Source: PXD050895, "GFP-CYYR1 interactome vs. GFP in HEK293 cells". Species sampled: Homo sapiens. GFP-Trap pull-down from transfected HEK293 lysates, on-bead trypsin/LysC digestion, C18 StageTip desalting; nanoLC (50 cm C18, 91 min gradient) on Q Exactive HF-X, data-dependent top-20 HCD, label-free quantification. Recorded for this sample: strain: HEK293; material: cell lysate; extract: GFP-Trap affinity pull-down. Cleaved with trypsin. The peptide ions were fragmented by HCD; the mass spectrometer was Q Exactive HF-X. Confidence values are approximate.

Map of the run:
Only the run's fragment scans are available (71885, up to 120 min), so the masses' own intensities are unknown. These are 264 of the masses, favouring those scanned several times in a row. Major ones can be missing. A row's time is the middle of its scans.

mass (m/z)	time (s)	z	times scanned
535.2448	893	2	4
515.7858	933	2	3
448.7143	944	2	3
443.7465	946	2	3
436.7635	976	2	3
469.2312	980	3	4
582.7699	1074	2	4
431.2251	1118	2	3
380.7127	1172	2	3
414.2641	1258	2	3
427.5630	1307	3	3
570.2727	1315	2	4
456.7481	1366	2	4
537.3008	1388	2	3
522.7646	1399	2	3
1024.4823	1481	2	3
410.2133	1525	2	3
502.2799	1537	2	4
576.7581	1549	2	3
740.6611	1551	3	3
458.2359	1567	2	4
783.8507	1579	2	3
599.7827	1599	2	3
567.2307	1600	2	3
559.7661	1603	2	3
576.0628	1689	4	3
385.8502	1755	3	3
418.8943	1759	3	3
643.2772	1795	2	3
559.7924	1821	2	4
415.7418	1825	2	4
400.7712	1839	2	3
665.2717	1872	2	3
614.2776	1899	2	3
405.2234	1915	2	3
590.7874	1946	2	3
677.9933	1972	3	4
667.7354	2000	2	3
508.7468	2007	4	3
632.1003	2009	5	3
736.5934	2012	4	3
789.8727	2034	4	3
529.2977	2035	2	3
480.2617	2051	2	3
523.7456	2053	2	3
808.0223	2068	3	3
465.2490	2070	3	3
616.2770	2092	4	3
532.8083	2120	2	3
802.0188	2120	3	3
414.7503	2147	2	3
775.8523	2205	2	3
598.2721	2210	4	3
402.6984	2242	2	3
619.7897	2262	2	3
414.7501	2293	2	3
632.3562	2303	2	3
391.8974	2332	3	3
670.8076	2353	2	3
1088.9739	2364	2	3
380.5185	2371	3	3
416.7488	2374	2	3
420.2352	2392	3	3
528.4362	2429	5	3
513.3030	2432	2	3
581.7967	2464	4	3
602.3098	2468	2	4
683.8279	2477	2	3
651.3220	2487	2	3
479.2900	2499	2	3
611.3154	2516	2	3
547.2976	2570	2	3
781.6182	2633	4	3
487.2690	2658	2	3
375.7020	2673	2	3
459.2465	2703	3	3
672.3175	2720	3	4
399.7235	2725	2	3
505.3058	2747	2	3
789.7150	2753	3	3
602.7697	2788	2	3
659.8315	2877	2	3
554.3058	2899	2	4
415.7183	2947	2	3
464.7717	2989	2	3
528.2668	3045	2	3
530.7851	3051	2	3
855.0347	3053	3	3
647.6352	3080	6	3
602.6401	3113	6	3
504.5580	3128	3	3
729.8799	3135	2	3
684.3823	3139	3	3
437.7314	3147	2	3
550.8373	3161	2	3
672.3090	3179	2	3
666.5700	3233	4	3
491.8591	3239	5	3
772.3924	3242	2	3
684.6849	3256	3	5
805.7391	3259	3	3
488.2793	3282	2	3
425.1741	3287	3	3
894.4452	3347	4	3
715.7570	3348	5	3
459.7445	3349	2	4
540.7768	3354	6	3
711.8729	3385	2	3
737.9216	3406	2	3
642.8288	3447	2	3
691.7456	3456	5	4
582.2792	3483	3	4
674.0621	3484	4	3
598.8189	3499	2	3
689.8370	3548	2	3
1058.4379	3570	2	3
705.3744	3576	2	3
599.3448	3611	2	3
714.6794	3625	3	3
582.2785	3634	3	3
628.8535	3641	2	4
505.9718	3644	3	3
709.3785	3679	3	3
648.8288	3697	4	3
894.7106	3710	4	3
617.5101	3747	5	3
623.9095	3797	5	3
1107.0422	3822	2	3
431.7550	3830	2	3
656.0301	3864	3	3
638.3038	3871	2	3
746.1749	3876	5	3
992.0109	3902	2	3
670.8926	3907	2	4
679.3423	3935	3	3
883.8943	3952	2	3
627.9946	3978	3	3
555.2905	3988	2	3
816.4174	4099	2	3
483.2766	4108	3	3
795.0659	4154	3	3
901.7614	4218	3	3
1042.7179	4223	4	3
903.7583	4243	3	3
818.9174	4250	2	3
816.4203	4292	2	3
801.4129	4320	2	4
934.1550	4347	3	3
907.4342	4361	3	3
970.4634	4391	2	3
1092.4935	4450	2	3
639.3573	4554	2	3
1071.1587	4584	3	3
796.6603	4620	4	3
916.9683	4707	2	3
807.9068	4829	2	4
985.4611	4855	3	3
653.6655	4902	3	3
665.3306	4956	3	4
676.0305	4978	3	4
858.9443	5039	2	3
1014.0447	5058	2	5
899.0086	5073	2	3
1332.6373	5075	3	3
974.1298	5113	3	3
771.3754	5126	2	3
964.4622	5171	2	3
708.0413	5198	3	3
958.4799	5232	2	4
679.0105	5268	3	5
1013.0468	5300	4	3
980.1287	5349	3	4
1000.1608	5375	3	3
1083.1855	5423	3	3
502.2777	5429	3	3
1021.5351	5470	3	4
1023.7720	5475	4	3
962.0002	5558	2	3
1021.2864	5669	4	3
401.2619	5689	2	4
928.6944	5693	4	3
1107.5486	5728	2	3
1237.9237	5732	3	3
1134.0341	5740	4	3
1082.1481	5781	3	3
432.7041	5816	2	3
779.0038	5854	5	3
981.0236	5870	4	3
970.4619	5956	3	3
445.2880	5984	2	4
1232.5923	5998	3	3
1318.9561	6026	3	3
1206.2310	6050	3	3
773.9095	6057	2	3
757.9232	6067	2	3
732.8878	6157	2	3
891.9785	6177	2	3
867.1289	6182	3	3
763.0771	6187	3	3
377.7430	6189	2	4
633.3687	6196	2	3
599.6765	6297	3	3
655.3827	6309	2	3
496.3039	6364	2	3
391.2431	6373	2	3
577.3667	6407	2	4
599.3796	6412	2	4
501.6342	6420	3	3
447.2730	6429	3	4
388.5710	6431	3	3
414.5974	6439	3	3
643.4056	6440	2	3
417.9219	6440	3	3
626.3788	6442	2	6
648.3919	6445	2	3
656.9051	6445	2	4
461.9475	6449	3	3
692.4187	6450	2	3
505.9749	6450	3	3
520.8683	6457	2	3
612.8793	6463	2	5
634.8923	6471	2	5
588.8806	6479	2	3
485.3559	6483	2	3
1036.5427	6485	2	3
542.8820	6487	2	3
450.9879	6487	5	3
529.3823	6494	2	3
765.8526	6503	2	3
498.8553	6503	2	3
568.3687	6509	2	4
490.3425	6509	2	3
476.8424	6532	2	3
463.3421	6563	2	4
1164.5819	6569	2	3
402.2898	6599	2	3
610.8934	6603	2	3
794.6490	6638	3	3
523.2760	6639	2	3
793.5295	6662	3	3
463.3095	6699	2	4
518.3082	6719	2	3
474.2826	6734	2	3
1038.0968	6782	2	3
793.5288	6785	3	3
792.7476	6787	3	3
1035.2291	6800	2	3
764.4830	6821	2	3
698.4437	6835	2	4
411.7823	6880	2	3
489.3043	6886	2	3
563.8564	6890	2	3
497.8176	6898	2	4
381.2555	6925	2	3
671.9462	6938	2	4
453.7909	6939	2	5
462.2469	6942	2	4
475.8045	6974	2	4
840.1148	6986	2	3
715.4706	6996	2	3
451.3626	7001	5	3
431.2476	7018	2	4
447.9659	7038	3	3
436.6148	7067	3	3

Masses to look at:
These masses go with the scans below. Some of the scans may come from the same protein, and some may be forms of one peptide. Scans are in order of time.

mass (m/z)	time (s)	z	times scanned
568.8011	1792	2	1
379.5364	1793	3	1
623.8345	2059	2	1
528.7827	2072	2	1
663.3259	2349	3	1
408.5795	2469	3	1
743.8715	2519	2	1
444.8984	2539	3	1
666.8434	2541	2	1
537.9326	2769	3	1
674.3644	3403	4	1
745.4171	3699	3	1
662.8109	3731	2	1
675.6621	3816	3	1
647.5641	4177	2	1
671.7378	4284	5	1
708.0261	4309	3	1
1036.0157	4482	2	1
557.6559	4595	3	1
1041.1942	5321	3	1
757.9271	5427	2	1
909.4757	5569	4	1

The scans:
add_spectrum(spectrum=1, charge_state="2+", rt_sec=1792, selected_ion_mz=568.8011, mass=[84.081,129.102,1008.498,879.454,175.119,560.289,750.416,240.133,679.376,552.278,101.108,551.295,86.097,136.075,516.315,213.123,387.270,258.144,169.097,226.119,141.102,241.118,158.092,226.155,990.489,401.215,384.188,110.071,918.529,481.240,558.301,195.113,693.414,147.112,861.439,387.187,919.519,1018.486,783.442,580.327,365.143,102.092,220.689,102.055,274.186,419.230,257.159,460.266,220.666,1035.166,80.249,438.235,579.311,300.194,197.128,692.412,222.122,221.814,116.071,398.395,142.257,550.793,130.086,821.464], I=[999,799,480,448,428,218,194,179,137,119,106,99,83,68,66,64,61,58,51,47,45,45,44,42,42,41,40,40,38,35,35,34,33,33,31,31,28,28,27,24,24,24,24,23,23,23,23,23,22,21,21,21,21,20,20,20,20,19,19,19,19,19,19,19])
Plausible peptides:
#1 KEEAYELVR (99%)
From: N-alpha-acetyltransferase 15, NatA auxiliary subunit (NAA15, Q9BXJ9)
Peak identities: 84.08: Imm-K-17 | 86.10: Imm-L/I | 101.11: a1 | 102.06: Imm-E | 136.08: Imm-Y | 158.09: y1-17 | 175.12: y1 | 240.13: b2-18 | 241.12: b2-17 | 257.16: y2-17 | 258.14: b2 | 274.19: y2 | 387.19: b3 | 387.27: y3 | 516.32: y4 | 560.29: precursor-17(2+) | 679.38: y5 | 750.42: y6 | 861.44: y7-18 | 879.45: y7 | 990.49: y8-18 | 1008.50: y8

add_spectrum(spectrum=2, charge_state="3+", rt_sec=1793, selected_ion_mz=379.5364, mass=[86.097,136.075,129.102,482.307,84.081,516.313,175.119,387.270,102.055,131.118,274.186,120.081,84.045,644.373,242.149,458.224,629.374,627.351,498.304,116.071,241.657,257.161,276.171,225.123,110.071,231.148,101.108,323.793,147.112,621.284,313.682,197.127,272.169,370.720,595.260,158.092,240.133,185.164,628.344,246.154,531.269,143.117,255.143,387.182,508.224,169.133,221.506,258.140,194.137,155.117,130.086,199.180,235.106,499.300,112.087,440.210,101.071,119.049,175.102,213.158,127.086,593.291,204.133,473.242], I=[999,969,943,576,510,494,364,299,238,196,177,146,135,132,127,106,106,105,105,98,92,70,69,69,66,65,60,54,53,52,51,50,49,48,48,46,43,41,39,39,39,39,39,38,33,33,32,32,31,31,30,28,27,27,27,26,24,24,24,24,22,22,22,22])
The same neutral mass as scan 1, at another charge and at about the same time. The peaks in common include that scan's b2, b3, y1, y2, y3 and y4.
Plausible peptides:
#1 KEEAYELVR (99%)
From: N-alpha-acetyltransferase 15, NatA auxiliary subunit (NAA15, Q9BXJ9)
Peak identities: 84.05: Imm-E-18 | 84.08: Imm-K-17 | 86.10: Imm-L/I | 101.11: a1 | 102.06: Imm-E | 112.09: Imm-R-17 | 136.08: Imm-Y | 158.09: y1-17 | 175.12: y1 | 185.16: internal LV-28 | 194.14: y3(2+) | 213.16: internal LV | 235.11: internal AY | 240.13: b2-18 | 257.16: y2-17 | 258.14: b2 | 274.19: y2 | 387.18: b3 | 387.27: y3 | 440.21: b4-18 | 458.22: b4 | 498.30: y4-18 | 516.31: y4 | 593.29: a5 | 621.28: b5

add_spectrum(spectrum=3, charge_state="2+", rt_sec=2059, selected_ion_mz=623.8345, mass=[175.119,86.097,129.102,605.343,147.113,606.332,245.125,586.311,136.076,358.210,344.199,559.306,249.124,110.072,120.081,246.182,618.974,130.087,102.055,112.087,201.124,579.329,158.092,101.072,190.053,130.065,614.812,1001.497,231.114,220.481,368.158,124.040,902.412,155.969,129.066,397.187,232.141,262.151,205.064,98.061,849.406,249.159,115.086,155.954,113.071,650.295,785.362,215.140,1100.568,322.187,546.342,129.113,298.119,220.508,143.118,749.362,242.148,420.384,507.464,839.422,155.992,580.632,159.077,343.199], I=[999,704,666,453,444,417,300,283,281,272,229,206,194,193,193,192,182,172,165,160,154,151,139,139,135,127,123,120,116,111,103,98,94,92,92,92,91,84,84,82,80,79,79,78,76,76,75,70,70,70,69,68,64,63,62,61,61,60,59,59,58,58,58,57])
Plausible peptides:
#1 TAREDLESVVK (90%)
From: Rab proteins geranylgeranyltransferase component A 2 (CHML, P26374)
Peak identities: 86.10: Imm-L/I | 102.06: Imm-E | 112.09: Imm-R-17 | 129.10: y1-18 | 129.11: Imm-R | 130.09: y1-17 | 147.11: y1 | 246.18: y2 | 902.41: b8 | 1001.50: b9 | 1100.57: b10

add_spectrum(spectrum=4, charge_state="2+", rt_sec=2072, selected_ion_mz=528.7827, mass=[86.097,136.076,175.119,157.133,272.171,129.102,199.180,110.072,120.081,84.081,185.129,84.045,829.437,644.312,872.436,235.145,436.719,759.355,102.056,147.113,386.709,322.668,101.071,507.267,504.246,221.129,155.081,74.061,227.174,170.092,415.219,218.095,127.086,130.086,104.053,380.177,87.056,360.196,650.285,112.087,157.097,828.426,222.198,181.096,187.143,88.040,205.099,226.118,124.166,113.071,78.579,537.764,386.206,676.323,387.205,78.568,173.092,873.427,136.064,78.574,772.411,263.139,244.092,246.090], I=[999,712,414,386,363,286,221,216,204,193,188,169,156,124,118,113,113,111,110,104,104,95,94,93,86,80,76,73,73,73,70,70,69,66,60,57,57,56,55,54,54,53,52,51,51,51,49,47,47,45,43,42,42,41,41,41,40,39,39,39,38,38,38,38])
Plausible peptides:
#1 AIIDHFGQR (99%)
From: Rab proteins geranylgeranyltransferase component A 2 (CHML, P26374)
Peak identities: 84.05: Imm-Q-17 | 86.10: Imm-L/I | 88.04: Imm-D | 101.07: Imm-Q | 110.07: Imm-H | 112.09: Imm-R-17 | 120.08: Imm-F | 157.13: a2 | 175.12: y1 | 185.13: b2 | 322.67: y5(2+) | 360.20: y3 | 380.18: y6(2+) | 436.72: y7(2+) | 507.27: y4 | 759.36: y6 | 872.44: y7

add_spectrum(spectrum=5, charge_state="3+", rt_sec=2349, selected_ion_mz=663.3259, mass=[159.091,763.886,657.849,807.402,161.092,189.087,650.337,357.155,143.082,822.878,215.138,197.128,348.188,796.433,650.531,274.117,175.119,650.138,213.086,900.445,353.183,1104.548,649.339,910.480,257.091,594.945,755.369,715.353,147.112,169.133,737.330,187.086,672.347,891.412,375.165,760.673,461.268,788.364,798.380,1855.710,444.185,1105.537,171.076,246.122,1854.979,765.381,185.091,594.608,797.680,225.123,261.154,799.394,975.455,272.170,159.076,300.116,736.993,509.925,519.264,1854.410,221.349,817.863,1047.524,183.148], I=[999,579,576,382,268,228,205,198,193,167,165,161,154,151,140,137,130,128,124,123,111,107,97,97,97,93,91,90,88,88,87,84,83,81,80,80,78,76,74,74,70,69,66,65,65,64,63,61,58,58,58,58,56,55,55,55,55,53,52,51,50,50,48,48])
Plausible peptides:
#1 STWSPDPIGHNPTHLSNK (99%)
From: Trinucleotide repeat-containing gene 6B protein (TNRC6B, Q9UPQ9)
Peak identities: 147.11: y1 | 159.09: Imm-W | 161.09: a2 | 171.08: b2-18 | 185.09: internal SP | 189.09: b2 | 213.09: internal PD | 246.12: internal WS-28 | 261.15: y2 | 274.12: internal WS | 300.12: internal SPD | 348.19: y3 | 357.16: b3-18 | 375.17: b3 | 444.19: b4-18 | 461.27: y4 | 519.26: internal PIGHN | 649.34: y12-17(2+) | 657.85: y12(2+) | 715.35: y13(2+) | 755.37: y14-17(2+) | 763.89: y14(2+) | 796.43: y7 | 807.40: y15(2+) | 900.45: y16(2+) | 910.48: y8 | 1047.52: y9 | 1104.55: y10

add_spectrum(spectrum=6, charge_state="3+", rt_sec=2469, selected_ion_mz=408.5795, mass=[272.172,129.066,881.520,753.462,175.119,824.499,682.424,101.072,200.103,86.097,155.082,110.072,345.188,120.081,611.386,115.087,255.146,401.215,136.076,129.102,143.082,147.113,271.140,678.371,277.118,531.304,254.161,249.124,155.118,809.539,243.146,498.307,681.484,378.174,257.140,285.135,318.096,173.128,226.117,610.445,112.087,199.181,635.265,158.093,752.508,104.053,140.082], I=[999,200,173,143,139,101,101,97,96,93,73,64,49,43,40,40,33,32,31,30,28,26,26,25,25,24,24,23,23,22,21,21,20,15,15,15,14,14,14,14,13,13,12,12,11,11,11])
Plausible peptides:
#1 AGAAAILIRDPR (90%)
From: Iron-sulfur cluster assembly factor IBA57, mitochondrial (IBA57, Q5T440)
Peak identities: 86.10: Imm-L/I | 101.07: a2 | 112.09: Imm-R-17 | 115.09: internal AA-28 | 129.07: b2 | 143.08: internal AA | 158.09: y1-17 | 175.12: y1 | 200.10: b3 | 243.15: a4 | 254.16: y2-18 | 255.15: y2-17 | 271.14: b4 | 272.17: y2 | 498.31: internal LIRD

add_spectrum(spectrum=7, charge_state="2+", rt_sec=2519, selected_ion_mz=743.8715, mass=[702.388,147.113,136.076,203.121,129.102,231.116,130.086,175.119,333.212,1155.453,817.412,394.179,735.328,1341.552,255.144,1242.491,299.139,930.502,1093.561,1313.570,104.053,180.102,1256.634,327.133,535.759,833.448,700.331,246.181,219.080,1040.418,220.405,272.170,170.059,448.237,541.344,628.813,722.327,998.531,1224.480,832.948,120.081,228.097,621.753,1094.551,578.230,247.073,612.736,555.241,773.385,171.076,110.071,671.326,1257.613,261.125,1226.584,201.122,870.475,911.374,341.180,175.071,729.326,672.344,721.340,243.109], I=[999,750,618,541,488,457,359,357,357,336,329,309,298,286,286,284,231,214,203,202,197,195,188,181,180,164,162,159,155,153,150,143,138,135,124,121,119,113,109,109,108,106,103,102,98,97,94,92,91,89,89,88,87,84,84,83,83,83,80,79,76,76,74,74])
Plausible peptides:
#1 MVYYLDPSSQKR (99%)
From: N-alpha-acetyltransferase 15, NatA auxiliary subunit (NAA15, Q9BXJ9)
Peak identities: 104.05: Imm-M | 136.08: Imm-Y | 175.12: y1 | 203.12: a2 | 231.12: b2 | 394.18: b3 | 555.24: internal YYLD | 628.81: y10(2+) | 702.39: y6 | 817.41: y7 | 930.50: y8 | 1093.56: y9 | 1256.63: y10
Probable second peptide in the scan: GGGAFVQNSQPVAVR, 2+, precursor 743.89. Ions: 243.11: b4 | 541.34: y5 | 870.48: y8 | 998.53: y9

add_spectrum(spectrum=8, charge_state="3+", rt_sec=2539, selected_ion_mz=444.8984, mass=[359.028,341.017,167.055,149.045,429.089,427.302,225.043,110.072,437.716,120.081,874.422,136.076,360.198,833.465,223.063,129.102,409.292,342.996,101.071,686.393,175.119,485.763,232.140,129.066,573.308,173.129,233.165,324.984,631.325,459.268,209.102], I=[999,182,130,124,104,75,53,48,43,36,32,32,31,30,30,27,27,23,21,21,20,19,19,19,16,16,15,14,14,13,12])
Plausible peptides:
#1 AGYAHFLNVQGR (99%)
From: Iron-sulfur cluster assembly factor IBA57, mitochondrial (IBA57, Q5T440)
Peak identities: 101.07: a2 | 110.07: Imm-H | 120.08: Imm-F | 129.07: b2 | 136.08: Imm-Y | 175.12: y1 | 232.14: y2 | 360.20: y3 | 437.72: b8(2+) | 459.27: y4 | 485.76: y8(2+) | 573.31: y5 | 631.33: y11(2+) | 686.39: y6 | 833.47: y7 | 874.42: b8

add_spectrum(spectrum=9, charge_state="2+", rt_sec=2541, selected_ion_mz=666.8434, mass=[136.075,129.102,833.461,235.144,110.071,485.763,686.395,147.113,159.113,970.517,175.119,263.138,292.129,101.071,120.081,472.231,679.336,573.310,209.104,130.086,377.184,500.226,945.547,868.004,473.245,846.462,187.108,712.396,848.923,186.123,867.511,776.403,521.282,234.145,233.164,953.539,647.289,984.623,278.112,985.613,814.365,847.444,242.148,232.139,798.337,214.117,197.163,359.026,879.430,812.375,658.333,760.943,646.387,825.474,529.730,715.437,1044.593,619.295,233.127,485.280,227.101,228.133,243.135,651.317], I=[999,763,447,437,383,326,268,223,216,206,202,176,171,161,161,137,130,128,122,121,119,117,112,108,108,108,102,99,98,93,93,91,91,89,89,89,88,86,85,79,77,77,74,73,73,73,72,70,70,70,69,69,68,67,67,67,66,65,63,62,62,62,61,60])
Same neutral mass as scan 8, at another charge and at about the same time. The peaks in common include that scan's y1, y2, y5, y6, y7 and y8(2+).
Plausible peptides:
#1 AGYAHFLNVQGR (99%)
From: Iron-sulfur cluster assembly factor IBA57, mitochondrial (IBA57, Q5T440)
Peak identities: 101.07: a2 | 110.07: Imm-H | 120.08: Imm-F | 136.08: Imm-Y | 175.12: y1 | 186.12: internal NV-28 | 209.10: internal AH | 214.12: internal NV | 228.13: internal LN | 232.14: y2 | 292.13: b3 | 472.23: a5 | 485.76: y8(2+) | 500.23: b5 | 521.28: y9(2+) | 573.31: y5 | 619.30: a6 | 647.29: b6 | 658.33: precursor-17(2+) | 686.40: y6 | 833.46: y7 | 970.52: y8

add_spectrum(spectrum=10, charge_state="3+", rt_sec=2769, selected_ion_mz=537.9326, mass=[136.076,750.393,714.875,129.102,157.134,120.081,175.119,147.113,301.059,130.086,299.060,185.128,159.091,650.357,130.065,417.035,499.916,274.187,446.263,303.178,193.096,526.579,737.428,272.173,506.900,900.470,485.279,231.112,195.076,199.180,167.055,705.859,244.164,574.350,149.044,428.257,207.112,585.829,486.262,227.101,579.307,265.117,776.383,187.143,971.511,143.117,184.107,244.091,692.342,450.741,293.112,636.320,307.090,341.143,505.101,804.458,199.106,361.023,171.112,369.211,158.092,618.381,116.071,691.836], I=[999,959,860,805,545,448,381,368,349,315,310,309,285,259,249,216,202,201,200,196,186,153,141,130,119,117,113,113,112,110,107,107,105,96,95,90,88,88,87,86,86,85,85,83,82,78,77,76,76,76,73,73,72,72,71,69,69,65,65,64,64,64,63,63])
Plausible peptides:
#1 NPENWAYYKGLEK (99%)
From: N-alpha-acetyltransferase 15, NatA auxiliary subunit (NAA15, Q9BXJ9)
Peak identities: 129.10: y1-18 | 130.07: y2-17(2+) | 130.09: y1-17 | 136.08: Imm-Y | 147.11: y1 | 159.09: Imm-W | 184.11: a2 | 195.08: b2-17 | 341.14: b3 | 369.21: y6(2+) | 446.26: y4 | 450.74: y7(2+) | 486.26: y8(2+) | 499.92: y12(3+) | 574.35: y5 | 579.31: y9(2+) | 636.32: y10(2+) | 691.84: y11-18(2+) | 692.34: y11-17(2+) | 737.43: y6 | 900.47: y7 | 971.51: y8

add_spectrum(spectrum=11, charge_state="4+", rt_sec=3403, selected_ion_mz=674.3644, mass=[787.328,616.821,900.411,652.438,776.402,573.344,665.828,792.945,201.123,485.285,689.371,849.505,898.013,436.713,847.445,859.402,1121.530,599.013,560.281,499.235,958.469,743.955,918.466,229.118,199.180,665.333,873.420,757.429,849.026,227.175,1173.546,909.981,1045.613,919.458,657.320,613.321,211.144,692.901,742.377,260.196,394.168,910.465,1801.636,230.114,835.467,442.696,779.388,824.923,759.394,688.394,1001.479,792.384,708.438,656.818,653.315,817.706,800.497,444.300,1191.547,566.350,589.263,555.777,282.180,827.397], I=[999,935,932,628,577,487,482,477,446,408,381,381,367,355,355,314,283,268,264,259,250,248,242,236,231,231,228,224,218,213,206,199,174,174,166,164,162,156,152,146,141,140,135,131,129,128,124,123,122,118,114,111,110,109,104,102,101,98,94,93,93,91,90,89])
Plausible peptides:
#1 TICM(ox)QHGPLLTFHLNLTQGTALIR (60%)
#2 none of these (40%)
From: Trinucleotide repeat-containing gene 6B protein (TNRC6B, Q9UPQ9), if the peptide is right
Peak identities: 394.17: b7(2+) | 442.70: b8(2+) | 499.24: b9(2+) | 555.78: b10(2+) | 787.33: b7 | 792.95: y14(2+) | 849.51: y15(2+) | 918.47: b16(2+)

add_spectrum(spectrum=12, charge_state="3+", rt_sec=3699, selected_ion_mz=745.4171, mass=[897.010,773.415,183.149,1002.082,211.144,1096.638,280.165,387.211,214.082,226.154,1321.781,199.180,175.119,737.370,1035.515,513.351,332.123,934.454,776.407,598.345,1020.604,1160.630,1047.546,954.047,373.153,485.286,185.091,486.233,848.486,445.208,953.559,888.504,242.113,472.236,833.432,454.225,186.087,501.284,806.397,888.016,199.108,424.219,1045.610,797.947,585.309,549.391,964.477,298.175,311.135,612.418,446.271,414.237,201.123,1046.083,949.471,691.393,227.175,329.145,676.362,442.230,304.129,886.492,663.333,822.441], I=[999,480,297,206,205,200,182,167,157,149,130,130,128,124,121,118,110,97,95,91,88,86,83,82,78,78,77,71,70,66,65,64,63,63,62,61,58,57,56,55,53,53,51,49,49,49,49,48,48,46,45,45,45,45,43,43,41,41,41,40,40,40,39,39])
Plausible peptides:
#1 GSSPLPTATTPKPLIPTEASIR (99%)
From: Protein misato homolog 1 (MSTO1, Q9BUK6)
Peak identities: 175.12: y1 | 183.15: internal PL-28 | 185.09: internal SP | 199.11: internal PT | 199.18: internal LI-28 | 201.12: internal SI | 211.14: internal PL | 214.08: b3-18 | 226.15: internal PK | 227.18: internal LI | 280.17: internal SPL-18 | 298.18: internal SPL | 311.14: b4-18 | 329.15: b4 | 387.21: y7(2+) | 414.24: a5 | 424.22: b5-18 | 442.23: b5 | 446.27: y4 | 676.36: y6 | 773.42: y7 | 848.49: y16(2+) | 886.49: y8 | 888.02: y17-18(2+) | 888.50: y17-17(2+) | 897.01: y17(2+) | 953.56: y18(2+) | 1002.08: y19(2+) | 1096.64: y10 | 1321.78: y12
Probable second peptide in the scan: ADIGVAMGIAGSDVSK, 2+, precursor 745.88. Ions: 663.33: y7 | 833.43: y9 | 964.48: y10 | 1035.52: y11

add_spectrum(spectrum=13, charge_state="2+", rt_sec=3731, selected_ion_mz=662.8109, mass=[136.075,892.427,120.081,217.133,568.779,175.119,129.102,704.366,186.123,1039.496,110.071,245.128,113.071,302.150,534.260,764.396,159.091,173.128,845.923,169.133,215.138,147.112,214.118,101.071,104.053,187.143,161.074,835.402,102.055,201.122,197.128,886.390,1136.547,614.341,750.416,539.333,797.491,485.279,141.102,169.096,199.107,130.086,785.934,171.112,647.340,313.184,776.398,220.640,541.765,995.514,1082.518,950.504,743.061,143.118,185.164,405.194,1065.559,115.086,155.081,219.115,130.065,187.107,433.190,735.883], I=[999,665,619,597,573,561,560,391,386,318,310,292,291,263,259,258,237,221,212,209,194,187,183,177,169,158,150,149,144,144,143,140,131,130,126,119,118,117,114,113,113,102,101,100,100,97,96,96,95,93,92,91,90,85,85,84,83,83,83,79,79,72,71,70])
Plausible peptides:
#1 GMPFGMGLGNTSR (99%)
From: Trinucleotide repeat-containing gene 6B protein (TNRC6B, Q9UPQ9)
Peak identities: 104.05: Imm-M | 120.08: Imm-F | 161.07: a2 | 175.12: y1 | 245.13: y2-17 | 302.15: internal PFG | 405.19: a4 | 433.19: b4 | 534.26: y5 | 568.78: y11(2+) | 647.34: y6 | 704.37: y7 | 835.40: y8 | 892.43: y9 | 1039.50: y10 | 1136.55: y11

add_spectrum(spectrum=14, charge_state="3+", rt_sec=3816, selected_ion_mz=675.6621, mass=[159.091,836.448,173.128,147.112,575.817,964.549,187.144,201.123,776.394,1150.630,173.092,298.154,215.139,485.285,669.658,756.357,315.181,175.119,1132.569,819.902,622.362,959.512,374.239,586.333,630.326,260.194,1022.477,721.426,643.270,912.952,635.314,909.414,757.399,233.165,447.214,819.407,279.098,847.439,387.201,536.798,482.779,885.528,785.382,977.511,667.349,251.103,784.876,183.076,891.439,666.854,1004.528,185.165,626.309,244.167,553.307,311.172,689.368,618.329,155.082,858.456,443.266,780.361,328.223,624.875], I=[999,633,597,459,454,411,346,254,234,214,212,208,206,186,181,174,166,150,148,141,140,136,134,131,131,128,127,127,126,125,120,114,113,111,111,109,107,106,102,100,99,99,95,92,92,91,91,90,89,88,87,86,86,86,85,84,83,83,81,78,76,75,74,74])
Plausible peptides:
#1 EAGLYREALEHLCTYEK (90%)
From: N-alpha-acetyltransferase 15, NatA auxiliary subunit (NAA15, Q9BXJ9)
Peak identities: 147.11: y1 | 173.09: a2 | 183.08: b2-18 | 447.21: y7(2+) | 626.31: b11-18(2+) | 635.31: b11(2+) | 643.27: y5 | 669.66: precursor-18(3+) | 756.36: y6 | 784.88: b14-18(2+) | 785.38: b14-17(2+) | 819.41: b7 | 912.95: y15(2+) | 1022.48: y8 | 1132.57: b10
Probable second peptide in the scan: SLWKDVTFNLK, 2+, precursor 675.87. Ions: 201.12: b2 | 260.19: y2 | 374.24: y3 | 387.20: b3 | 630.33: b5 | 721.43: y6 | 836.45: y7 | 964.55: y8 | 977.51: b8 | 1150.63: y9

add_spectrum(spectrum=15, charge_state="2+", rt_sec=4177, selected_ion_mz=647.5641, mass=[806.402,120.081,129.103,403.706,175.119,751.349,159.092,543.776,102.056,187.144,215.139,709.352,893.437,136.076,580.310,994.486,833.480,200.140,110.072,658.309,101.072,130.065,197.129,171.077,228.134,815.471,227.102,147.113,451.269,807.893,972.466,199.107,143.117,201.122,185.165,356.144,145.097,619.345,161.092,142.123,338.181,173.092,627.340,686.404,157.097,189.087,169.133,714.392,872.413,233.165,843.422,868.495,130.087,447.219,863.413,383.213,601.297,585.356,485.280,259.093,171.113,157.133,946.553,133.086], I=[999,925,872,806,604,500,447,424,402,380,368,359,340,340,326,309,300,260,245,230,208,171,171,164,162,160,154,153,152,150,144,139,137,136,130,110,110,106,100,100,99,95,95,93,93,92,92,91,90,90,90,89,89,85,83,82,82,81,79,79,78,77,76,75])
Plausible peptides: not identified
Some peaks fit a peptide that may have been co-isolated: ITLKETFLTSPEELYR, 3+, precursor 647.35. Ions: 175.12: y1 | 215.14: b2 | 338.18: y2 | 451.27: y3 | 580.31: y4 | 585.36: b5 | 686.40: b6 | 709.35: y5 | 806.40: y6 | 833.48: b7 | 893.44: y7 | 994.49: y8

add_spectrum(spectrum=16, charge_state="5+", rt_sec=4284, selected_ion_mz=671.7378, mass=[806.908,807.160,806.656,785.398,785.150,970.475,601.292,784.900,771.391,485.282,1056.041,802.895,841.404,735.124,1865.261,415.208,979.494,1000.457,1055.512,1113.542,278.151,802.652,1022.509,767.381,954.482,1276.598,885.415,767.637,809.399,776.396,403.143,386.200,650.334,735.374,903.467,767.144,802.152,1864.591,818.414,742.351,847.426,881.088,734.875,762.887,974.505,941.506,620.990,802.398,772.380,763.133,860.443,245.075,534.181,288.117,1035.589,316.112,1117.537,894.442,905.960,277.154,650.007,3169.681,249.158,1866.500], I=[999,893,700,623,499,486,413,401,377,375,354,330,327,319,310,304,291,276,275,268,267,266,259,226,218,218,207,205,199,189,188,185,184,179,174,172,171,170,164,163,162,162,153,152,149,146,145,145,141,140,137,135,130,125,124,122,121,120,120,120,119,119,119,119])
Plausible peptides:
#1 MSAEDIEKVNKGIGIENIHYLNDGLWHMK (99%)
From: Malignant T-cell-amplified sequence 1 (MCTS1, Q9ULC4) (or a close relative)
Peak identities: 278.15: y2 | 288.12: internal SAE | 316.11: internal AED | 386.20: y6(2+) | 403.14: internal SAED | 415.21: y3 | 534.18: b5 | 601.29: y4 | 771.39: y6 | 784.90: b15-17(2+) | 785.40: b15-17(2+) isotope | 860.44: y22(3+) | 881.09: b24(3+) | 885.42: y14(2+) | 903.47: y23(3+) | 905.96: b17-18(2+) | 970.48: y16(2+) | 979.49: y25(3+) | 1000.46: y8 | 1022.51: y26(3+) | 1055.51: y18(2+) | 1113.54: y9 | 1276.60: y10

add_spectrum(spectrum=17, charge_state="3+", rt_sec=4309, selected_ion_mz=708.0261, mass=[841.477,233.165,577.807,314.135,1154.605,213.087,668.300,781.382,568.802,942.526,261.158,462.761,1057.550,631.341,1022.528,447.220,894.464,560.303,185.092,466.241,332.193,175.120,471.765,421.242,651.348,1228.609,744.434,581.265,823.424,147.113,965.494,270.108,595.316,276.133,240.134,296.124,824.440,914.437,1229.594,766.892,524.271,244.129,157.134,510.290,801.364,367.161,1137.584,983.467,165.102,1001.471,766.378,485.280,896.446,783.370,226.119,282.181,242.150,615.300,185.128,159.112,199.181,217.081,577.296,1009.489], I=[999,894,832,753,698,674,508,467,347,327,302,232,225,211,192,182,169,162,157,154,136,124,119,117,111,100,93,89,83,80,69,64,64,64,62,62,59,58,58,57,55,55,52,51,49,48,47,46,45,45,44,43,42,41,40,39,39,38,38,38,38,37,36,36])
Plausible peptides:
#1 EKEEVEGISVGAILSDYQR (99%)
From: Diphthine--ammonia ligase (DPH6, Q7L8W6)
Peak identities: 175.12: y1 | 185.09: b3-18(2+) | 226.12: internal SVG-18 | 240.13: b2-18 | 242.15: internal GAI | 244.13: internal SVG | 466.24: y3 | 581.27: y4 | 615.30: b5 | 668.30: y5 | 781.38: y6 | 801.36: b7 | 894.46: y7 | 896.45: b8-18 | 914.44: b8 | 965.49: y8 | 983.47: b9-18 | 1001.47: b9 | 1022.53: y9 | 1228.61: b12

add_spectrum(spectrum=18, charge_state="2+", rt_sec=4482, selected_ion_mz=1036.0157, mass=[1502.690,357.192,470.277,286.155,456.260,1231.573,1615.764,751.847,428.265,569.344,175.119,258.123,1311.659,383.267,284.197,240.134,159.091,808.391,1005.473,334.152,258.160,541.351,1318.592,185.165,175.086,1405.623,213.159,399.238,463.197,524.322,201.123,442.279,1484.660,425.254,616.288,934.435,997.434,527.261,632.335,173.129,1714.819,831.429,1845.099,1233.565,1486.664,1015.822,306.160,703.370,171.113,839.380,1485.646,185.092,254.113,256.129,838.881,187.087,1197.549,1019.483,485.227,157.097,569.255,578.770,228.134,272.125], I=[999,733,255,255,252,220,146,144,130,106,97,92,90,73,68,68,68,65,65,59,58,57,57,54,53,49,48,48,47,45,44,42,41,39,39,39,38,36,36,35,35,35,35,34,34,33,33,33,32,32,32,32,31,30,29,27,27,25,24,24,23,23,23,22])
Plausible peptides:
#1 VWAVLPSSPEACGAASLQER (99%)
From: Iron-sulfur cluster assembly factor IBA57, mitochondrial (IBA57, Q5T440)
Peak identities: 157.10: internal PS-28 | 159.09: Imm-W | 171.11: internal AV | 173.13: internal SL-28 | 175.12: y1 | 185.09: internal PS | 185.17: internal VL-28 | 201.12: internal SL | 213.16: internal VL | 254.11: internal PSS-18 | 258.12: internal WA | 258.16: a2 | 272.13: internal PSS | 284.20: internal AVL | 286.16: b2 | 357.19: b3 | 428.27: a4 | 456.26: b4 | 470.28: internal WAVL | 541.35: a5 | 569.26: internal PSSPEA | 569.34: b5 | 616.29: y12(2+) | 632.34: y5 | 703.37: y6 | 751.85: y15(2+) | 808.39: y16(2+) | 831.43: y8 | 934.44: y9 | 1005.47: y10 | 1231.57: y12 | 1318.59: y13 | 1405.62: y14 | 1484.66: y15-18 | 1485.65: y15-17 | 1502.69: y15 | 1615.76: y16

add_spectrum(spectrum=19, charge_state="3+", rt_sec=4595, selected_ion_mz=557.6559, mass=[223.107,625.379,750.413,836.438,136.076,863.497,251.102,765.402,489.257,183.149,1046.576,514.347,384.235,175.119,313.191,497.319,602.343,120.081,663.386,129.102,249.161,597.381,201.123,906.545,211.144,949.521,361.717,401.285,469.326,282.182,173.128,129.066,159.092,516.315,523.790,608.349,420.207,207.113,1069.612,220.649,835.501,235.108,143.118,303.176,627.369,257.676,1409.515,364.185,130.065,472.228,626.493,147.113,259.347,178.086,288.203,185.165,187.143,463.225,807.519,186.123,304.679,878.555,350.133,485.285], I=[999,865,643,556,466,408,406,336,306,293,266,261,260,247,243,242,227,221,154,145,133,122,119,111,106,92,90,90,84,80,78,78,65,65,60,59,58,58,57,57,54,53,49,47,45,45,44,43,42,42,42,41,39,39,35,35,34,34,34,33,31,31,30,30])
Plausible peptides:
#1 RLNLQPLAYLWQR (99%)
From: Diphthine--ammonia ligase (DPH6, Q7L8W6)
Peak identities: 136.08: Imm-Y | 159.09: Imm-W | 175.12: y1 | 183.15: internal PL-28 | 207.11: internal AY-28 | 211.14: internal PL | 235.11: internal AY | 249.16: b4(2+) | 282.18: internal PLA | 303.18: y2 | 304.68: b5-17(2+) | 313.19: b5(2+) | 361.72: b6(2+) | 384.24: b3 | 469.33: a4 | 472.23: y3-17 | 489.26: y3 | 497.32: b4 | 523.79: y8(2+) | 597.38: a5 | 602.34: y4 | 608.35: b5-17 | 625.38: b5 | 765.40: y5 | 807.52: a7 | 835.50: b7 | 836.44: y6 | 878.56: a8 | 906.55: b8 | 949.52: y7 | 1046.58: y8 | 1069.61: b9

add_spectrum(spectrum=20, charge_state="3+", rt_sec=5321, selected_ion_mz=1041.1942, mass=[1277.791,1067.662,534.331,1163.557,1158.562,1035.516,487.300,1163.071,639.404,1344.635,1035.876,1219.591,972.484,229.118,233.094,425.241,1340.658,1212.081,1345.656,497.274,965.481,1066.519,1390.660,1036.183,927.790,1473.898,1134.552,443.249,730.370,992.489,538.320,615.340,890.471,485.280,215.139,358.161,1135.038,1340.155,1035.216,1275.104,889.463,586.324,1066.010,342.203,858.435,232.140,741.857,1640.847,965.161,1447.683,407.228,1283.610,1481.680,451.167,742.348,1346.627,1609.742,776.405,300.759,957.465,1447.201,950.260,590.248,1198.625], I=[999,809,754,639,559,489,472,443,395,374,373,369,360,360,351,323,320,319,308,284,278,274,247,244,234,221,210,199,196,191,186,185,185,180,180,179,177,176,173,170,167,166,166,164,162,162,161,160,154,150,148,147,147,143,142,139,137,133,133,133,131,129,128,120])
Plausible peptides:
#1 EVLTLQLGHFAGFVGAHWWNQQDAALGR (99%)
From: Protein misato homolog 1 (MSTO1, Q9BUK6)
Peak identities: 229.12: b2 | 232.14: y2 | 342.20: b3 | 425.24: b4-18 | 443.25: b4 | 487.30: y5 | 538.32: b5-18 | 730.37: y7 | 776.41: b15-18(2+) | 858.44: y8 | 889.46: b17(2+) | 972.48: y9 | 992.49: y18(2+) | 1035.52: precursor-17(3+) | 1066.01: y19(2+) | 1066.52: y19(2+) isotope | 1134.55: y20(2+) | 1158.56: y10 | 1163.07: y21(2+) | 1219.59: y22(2+) | 1275.10: y23-17(2+) | 1283.61: y23(2+) | 1340.16: y24(2+) | 1340.66: y24(2+) isotope | 1344.64: y11 | 1390.66: y25(2+) | 1447.20: y26(2+) | 1481.68: y12 | 1609.74: y14 | 1640.85: b16

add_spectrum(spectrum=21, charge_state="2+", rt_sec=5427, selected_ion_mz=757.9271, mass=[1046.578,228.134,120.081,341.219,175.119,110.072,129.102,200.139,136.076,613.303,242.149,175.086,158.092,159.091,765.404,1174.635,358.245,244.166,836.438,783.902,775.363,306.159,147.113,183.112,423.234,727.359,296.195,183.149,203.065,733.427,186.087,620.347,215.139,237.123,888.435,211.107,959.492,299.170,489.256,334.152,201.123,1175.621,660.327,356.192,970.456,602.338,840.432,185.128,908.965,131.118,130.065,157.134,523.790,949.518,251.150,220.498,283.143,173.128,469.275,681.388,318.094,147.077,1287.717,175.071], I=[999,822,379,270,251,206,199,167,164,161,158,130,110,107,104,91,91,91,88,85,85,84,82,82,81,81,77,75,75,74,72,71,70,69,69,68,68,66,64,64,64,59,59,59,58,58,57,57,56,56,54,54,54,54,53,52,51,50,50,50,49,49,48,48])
Relative to scan 19, the neutral mass is about 156.11 Da lighter. Shared peaks include scan 19's y1, y3, y4, y5, y6, y7, y8 and y8(2+). Shifted by that mass: that scan's b3 to 228.13 (b2 here), b4 to 341.22 (b3 here), b5 to 469.28 (b4 here).
Plausible peptides:
#1 LNLQPLAYLWQR (99%)
From: Diphthine--ammonia ligase (DPH6, Q7L8W6)
Peak identities: 136.08: Imm-Y | 157.13: internal LA-28 | 158.09: y1-17 | 159.09: Imm-W | 175.12: y1 | 185.13: internal LA | 200.14: a2 | 211.11: b2-17 | 228.13: b2 | 242.15: internal LQ | 341.22: b3 | 356.19: internal NLQ | 469.28: b4 | 489.26: y3 | 523.79: y8(2+) | 602.34: y4 | 733.43: b7-17 | 765.40: y5 | 836.44: y6 | 949.52: y7 | 1046.58: y8 | 1174.64: y9 | 1287.72: y10

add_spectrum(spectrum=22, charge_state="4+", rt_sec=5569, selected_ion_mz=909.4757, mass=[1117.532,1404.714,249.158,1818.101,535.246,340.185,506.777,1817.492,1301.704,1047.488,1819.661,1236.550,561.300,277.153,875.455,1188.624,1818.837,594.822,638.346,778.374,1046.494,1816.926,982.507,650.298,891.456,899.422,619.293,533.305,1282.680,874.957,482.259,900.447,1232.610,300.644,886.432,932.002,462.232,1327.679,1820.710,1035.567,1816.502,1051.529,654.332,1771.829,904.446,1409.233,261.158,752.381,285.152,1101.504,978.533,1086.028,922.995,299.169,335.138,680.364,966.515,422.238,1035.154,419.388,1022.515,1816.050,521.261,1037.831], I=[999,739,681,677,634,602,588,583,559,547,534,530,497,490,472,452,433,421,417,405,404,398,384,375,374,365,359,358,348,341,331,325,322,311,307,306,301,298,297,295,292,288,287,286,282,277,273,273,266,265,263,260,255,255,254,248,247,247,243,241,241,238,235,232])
Plausible peptides:
#1 YLQGVPEGVRDLPPGVALPLESN(deam)LAFM(ox)NGVSFTK isolated at M+2 (50%)
#2 YLQGVPEGVRDLPPGVALPLESNLAFM(ox)NGVSFTK isolated at M+3 (40%)
Either deamidation, or the instrument picked a heavier isotope.
From: Iron-sulfur cluster assembly factor IBA57, mitochondrial (IBA57, Q5T440)
Peak identities for the first candidate: 249.16: a2 | 277.15: b2 | 285.15: internal QGV | 299.17: internal LQG | 340.19: internal PLE | 422.24: internal PPGVA | 462.23: b4 | 482.26: y4 | 533.31: a5 | 561.30: b5 | 638.35: y6 | 752.38: y7 | 874.96: b17(2+) | 875.46: b17(2+) isotope | 886.43: y16(2+) | 899.42: y8 | 904.45: precursor-18(4+) | 923.00: b18-17(2+) | 1046.49: y9 | 1047.49: y9 isotope | 1117.53: y10 | 1327.68: b12 | 1771.83: y16 | 1816.93: precursor(2+)

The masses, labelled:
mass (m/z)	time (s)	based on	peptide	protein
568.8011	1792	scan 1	KEEAYELVR	NAA15
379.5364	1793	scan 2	KEEAYELVR	NAA15
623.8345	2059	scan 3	TAREDLESVVK	CHML
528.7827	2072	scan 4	AIIDHFGQR	CHML
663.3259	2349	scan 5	STWSPDPIGHNPTHLSNK	TNRC6B
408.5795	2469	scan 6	AGAAAILIRDPR	IBA57
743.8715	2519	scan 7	MVYYLDPSSQKR	NAA15
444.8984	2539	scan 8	AGYAHFLNVQGR	IBA57
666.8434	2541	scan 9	AGYAHFLNVQGR	IBA57
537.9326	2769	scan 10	NPENWAYYKGLEK	NAA15
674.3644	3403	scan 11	TICM(ox)QHGPLLTFHLNLTQGTALIR (uncertain)	TNRC6B, if the peptide is right
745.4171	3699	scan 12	GSSPLPTATTPKPLIPTEASIR	MSTO1
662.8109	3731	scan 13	GMPFGMGLGNTSR	TNRC6B
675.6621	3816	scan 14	EAGLYREALEHLCTYEK	NAA15
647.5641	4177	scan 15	unknown	-
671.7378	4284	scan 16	MSAEDIEKVNKGIGIENIHYLNDGLWHMK	MCTS1 (or a close relative)
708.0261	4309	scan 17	EKEEVEGISVGAILSDYQR	DPH6
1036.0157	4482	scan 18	VWAVLPSSPEACGAASLQER	IBA57
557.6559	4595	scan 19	RLNLQPLAYLWQR	DPH6
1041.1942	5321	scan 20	EVLTLQLGHFAGFVGAHWWNQQDAALGR	MSTO1
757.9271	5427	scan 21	LNLQPLAYLWQR	DPH6
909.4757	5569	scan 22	YLQGVPEGVRDLPPGVALPLESN(deam)LAFM(ox)NGVSFTK isolated at M+2 (uncertain)	IBA57

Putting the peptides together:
- Scans 1, 2, 7, 10 and 14: 4 peptides of N-alpha-acetyltransferase 15, NatA auxiliary subunit (NAA15, Q9BXJ9). These scans cover residues 62-70, 202-218, 254-266 and 771-782 of its 866 residues.
- Scans 3 and 4: 2 peptides of Rab proteins geranylgeranyltransferase component A 2 (CHML, P26374). These scans cover residues 420-428 and 517-527 of its 656 residues.
- Scans 5 and 13: 2 peptides of Trinucleotide repeat-containing gene 6B protein (TNRC6B, Q9UPQ9). These scans cover residues 393-405 and 1567-1584 of its 1833 residues. Scan 11 may belong here too.
- Scans 6, 8, 9, 18 and 22: 4 peptides of Iron-sulfur cluster assembly factor IBA57, mitochondrial (IBA57, Q5T440). These scans cover residues 94-105, 159-190 and 224-257 of its 356 residues.
- Scans 12 and 20: 2 peptides of Protein misato homolog 1 (MSTO1, Q9BUK6). These scans cover residues 7-34 and 141-162 of its 570 residues.
- Scans 17, 19 and 21: 3 peptides of Diphthine--ammonia ligase (DPH6, Q7L8W6). These scans cover residues 105-123 and 132-144 of its 267 residues.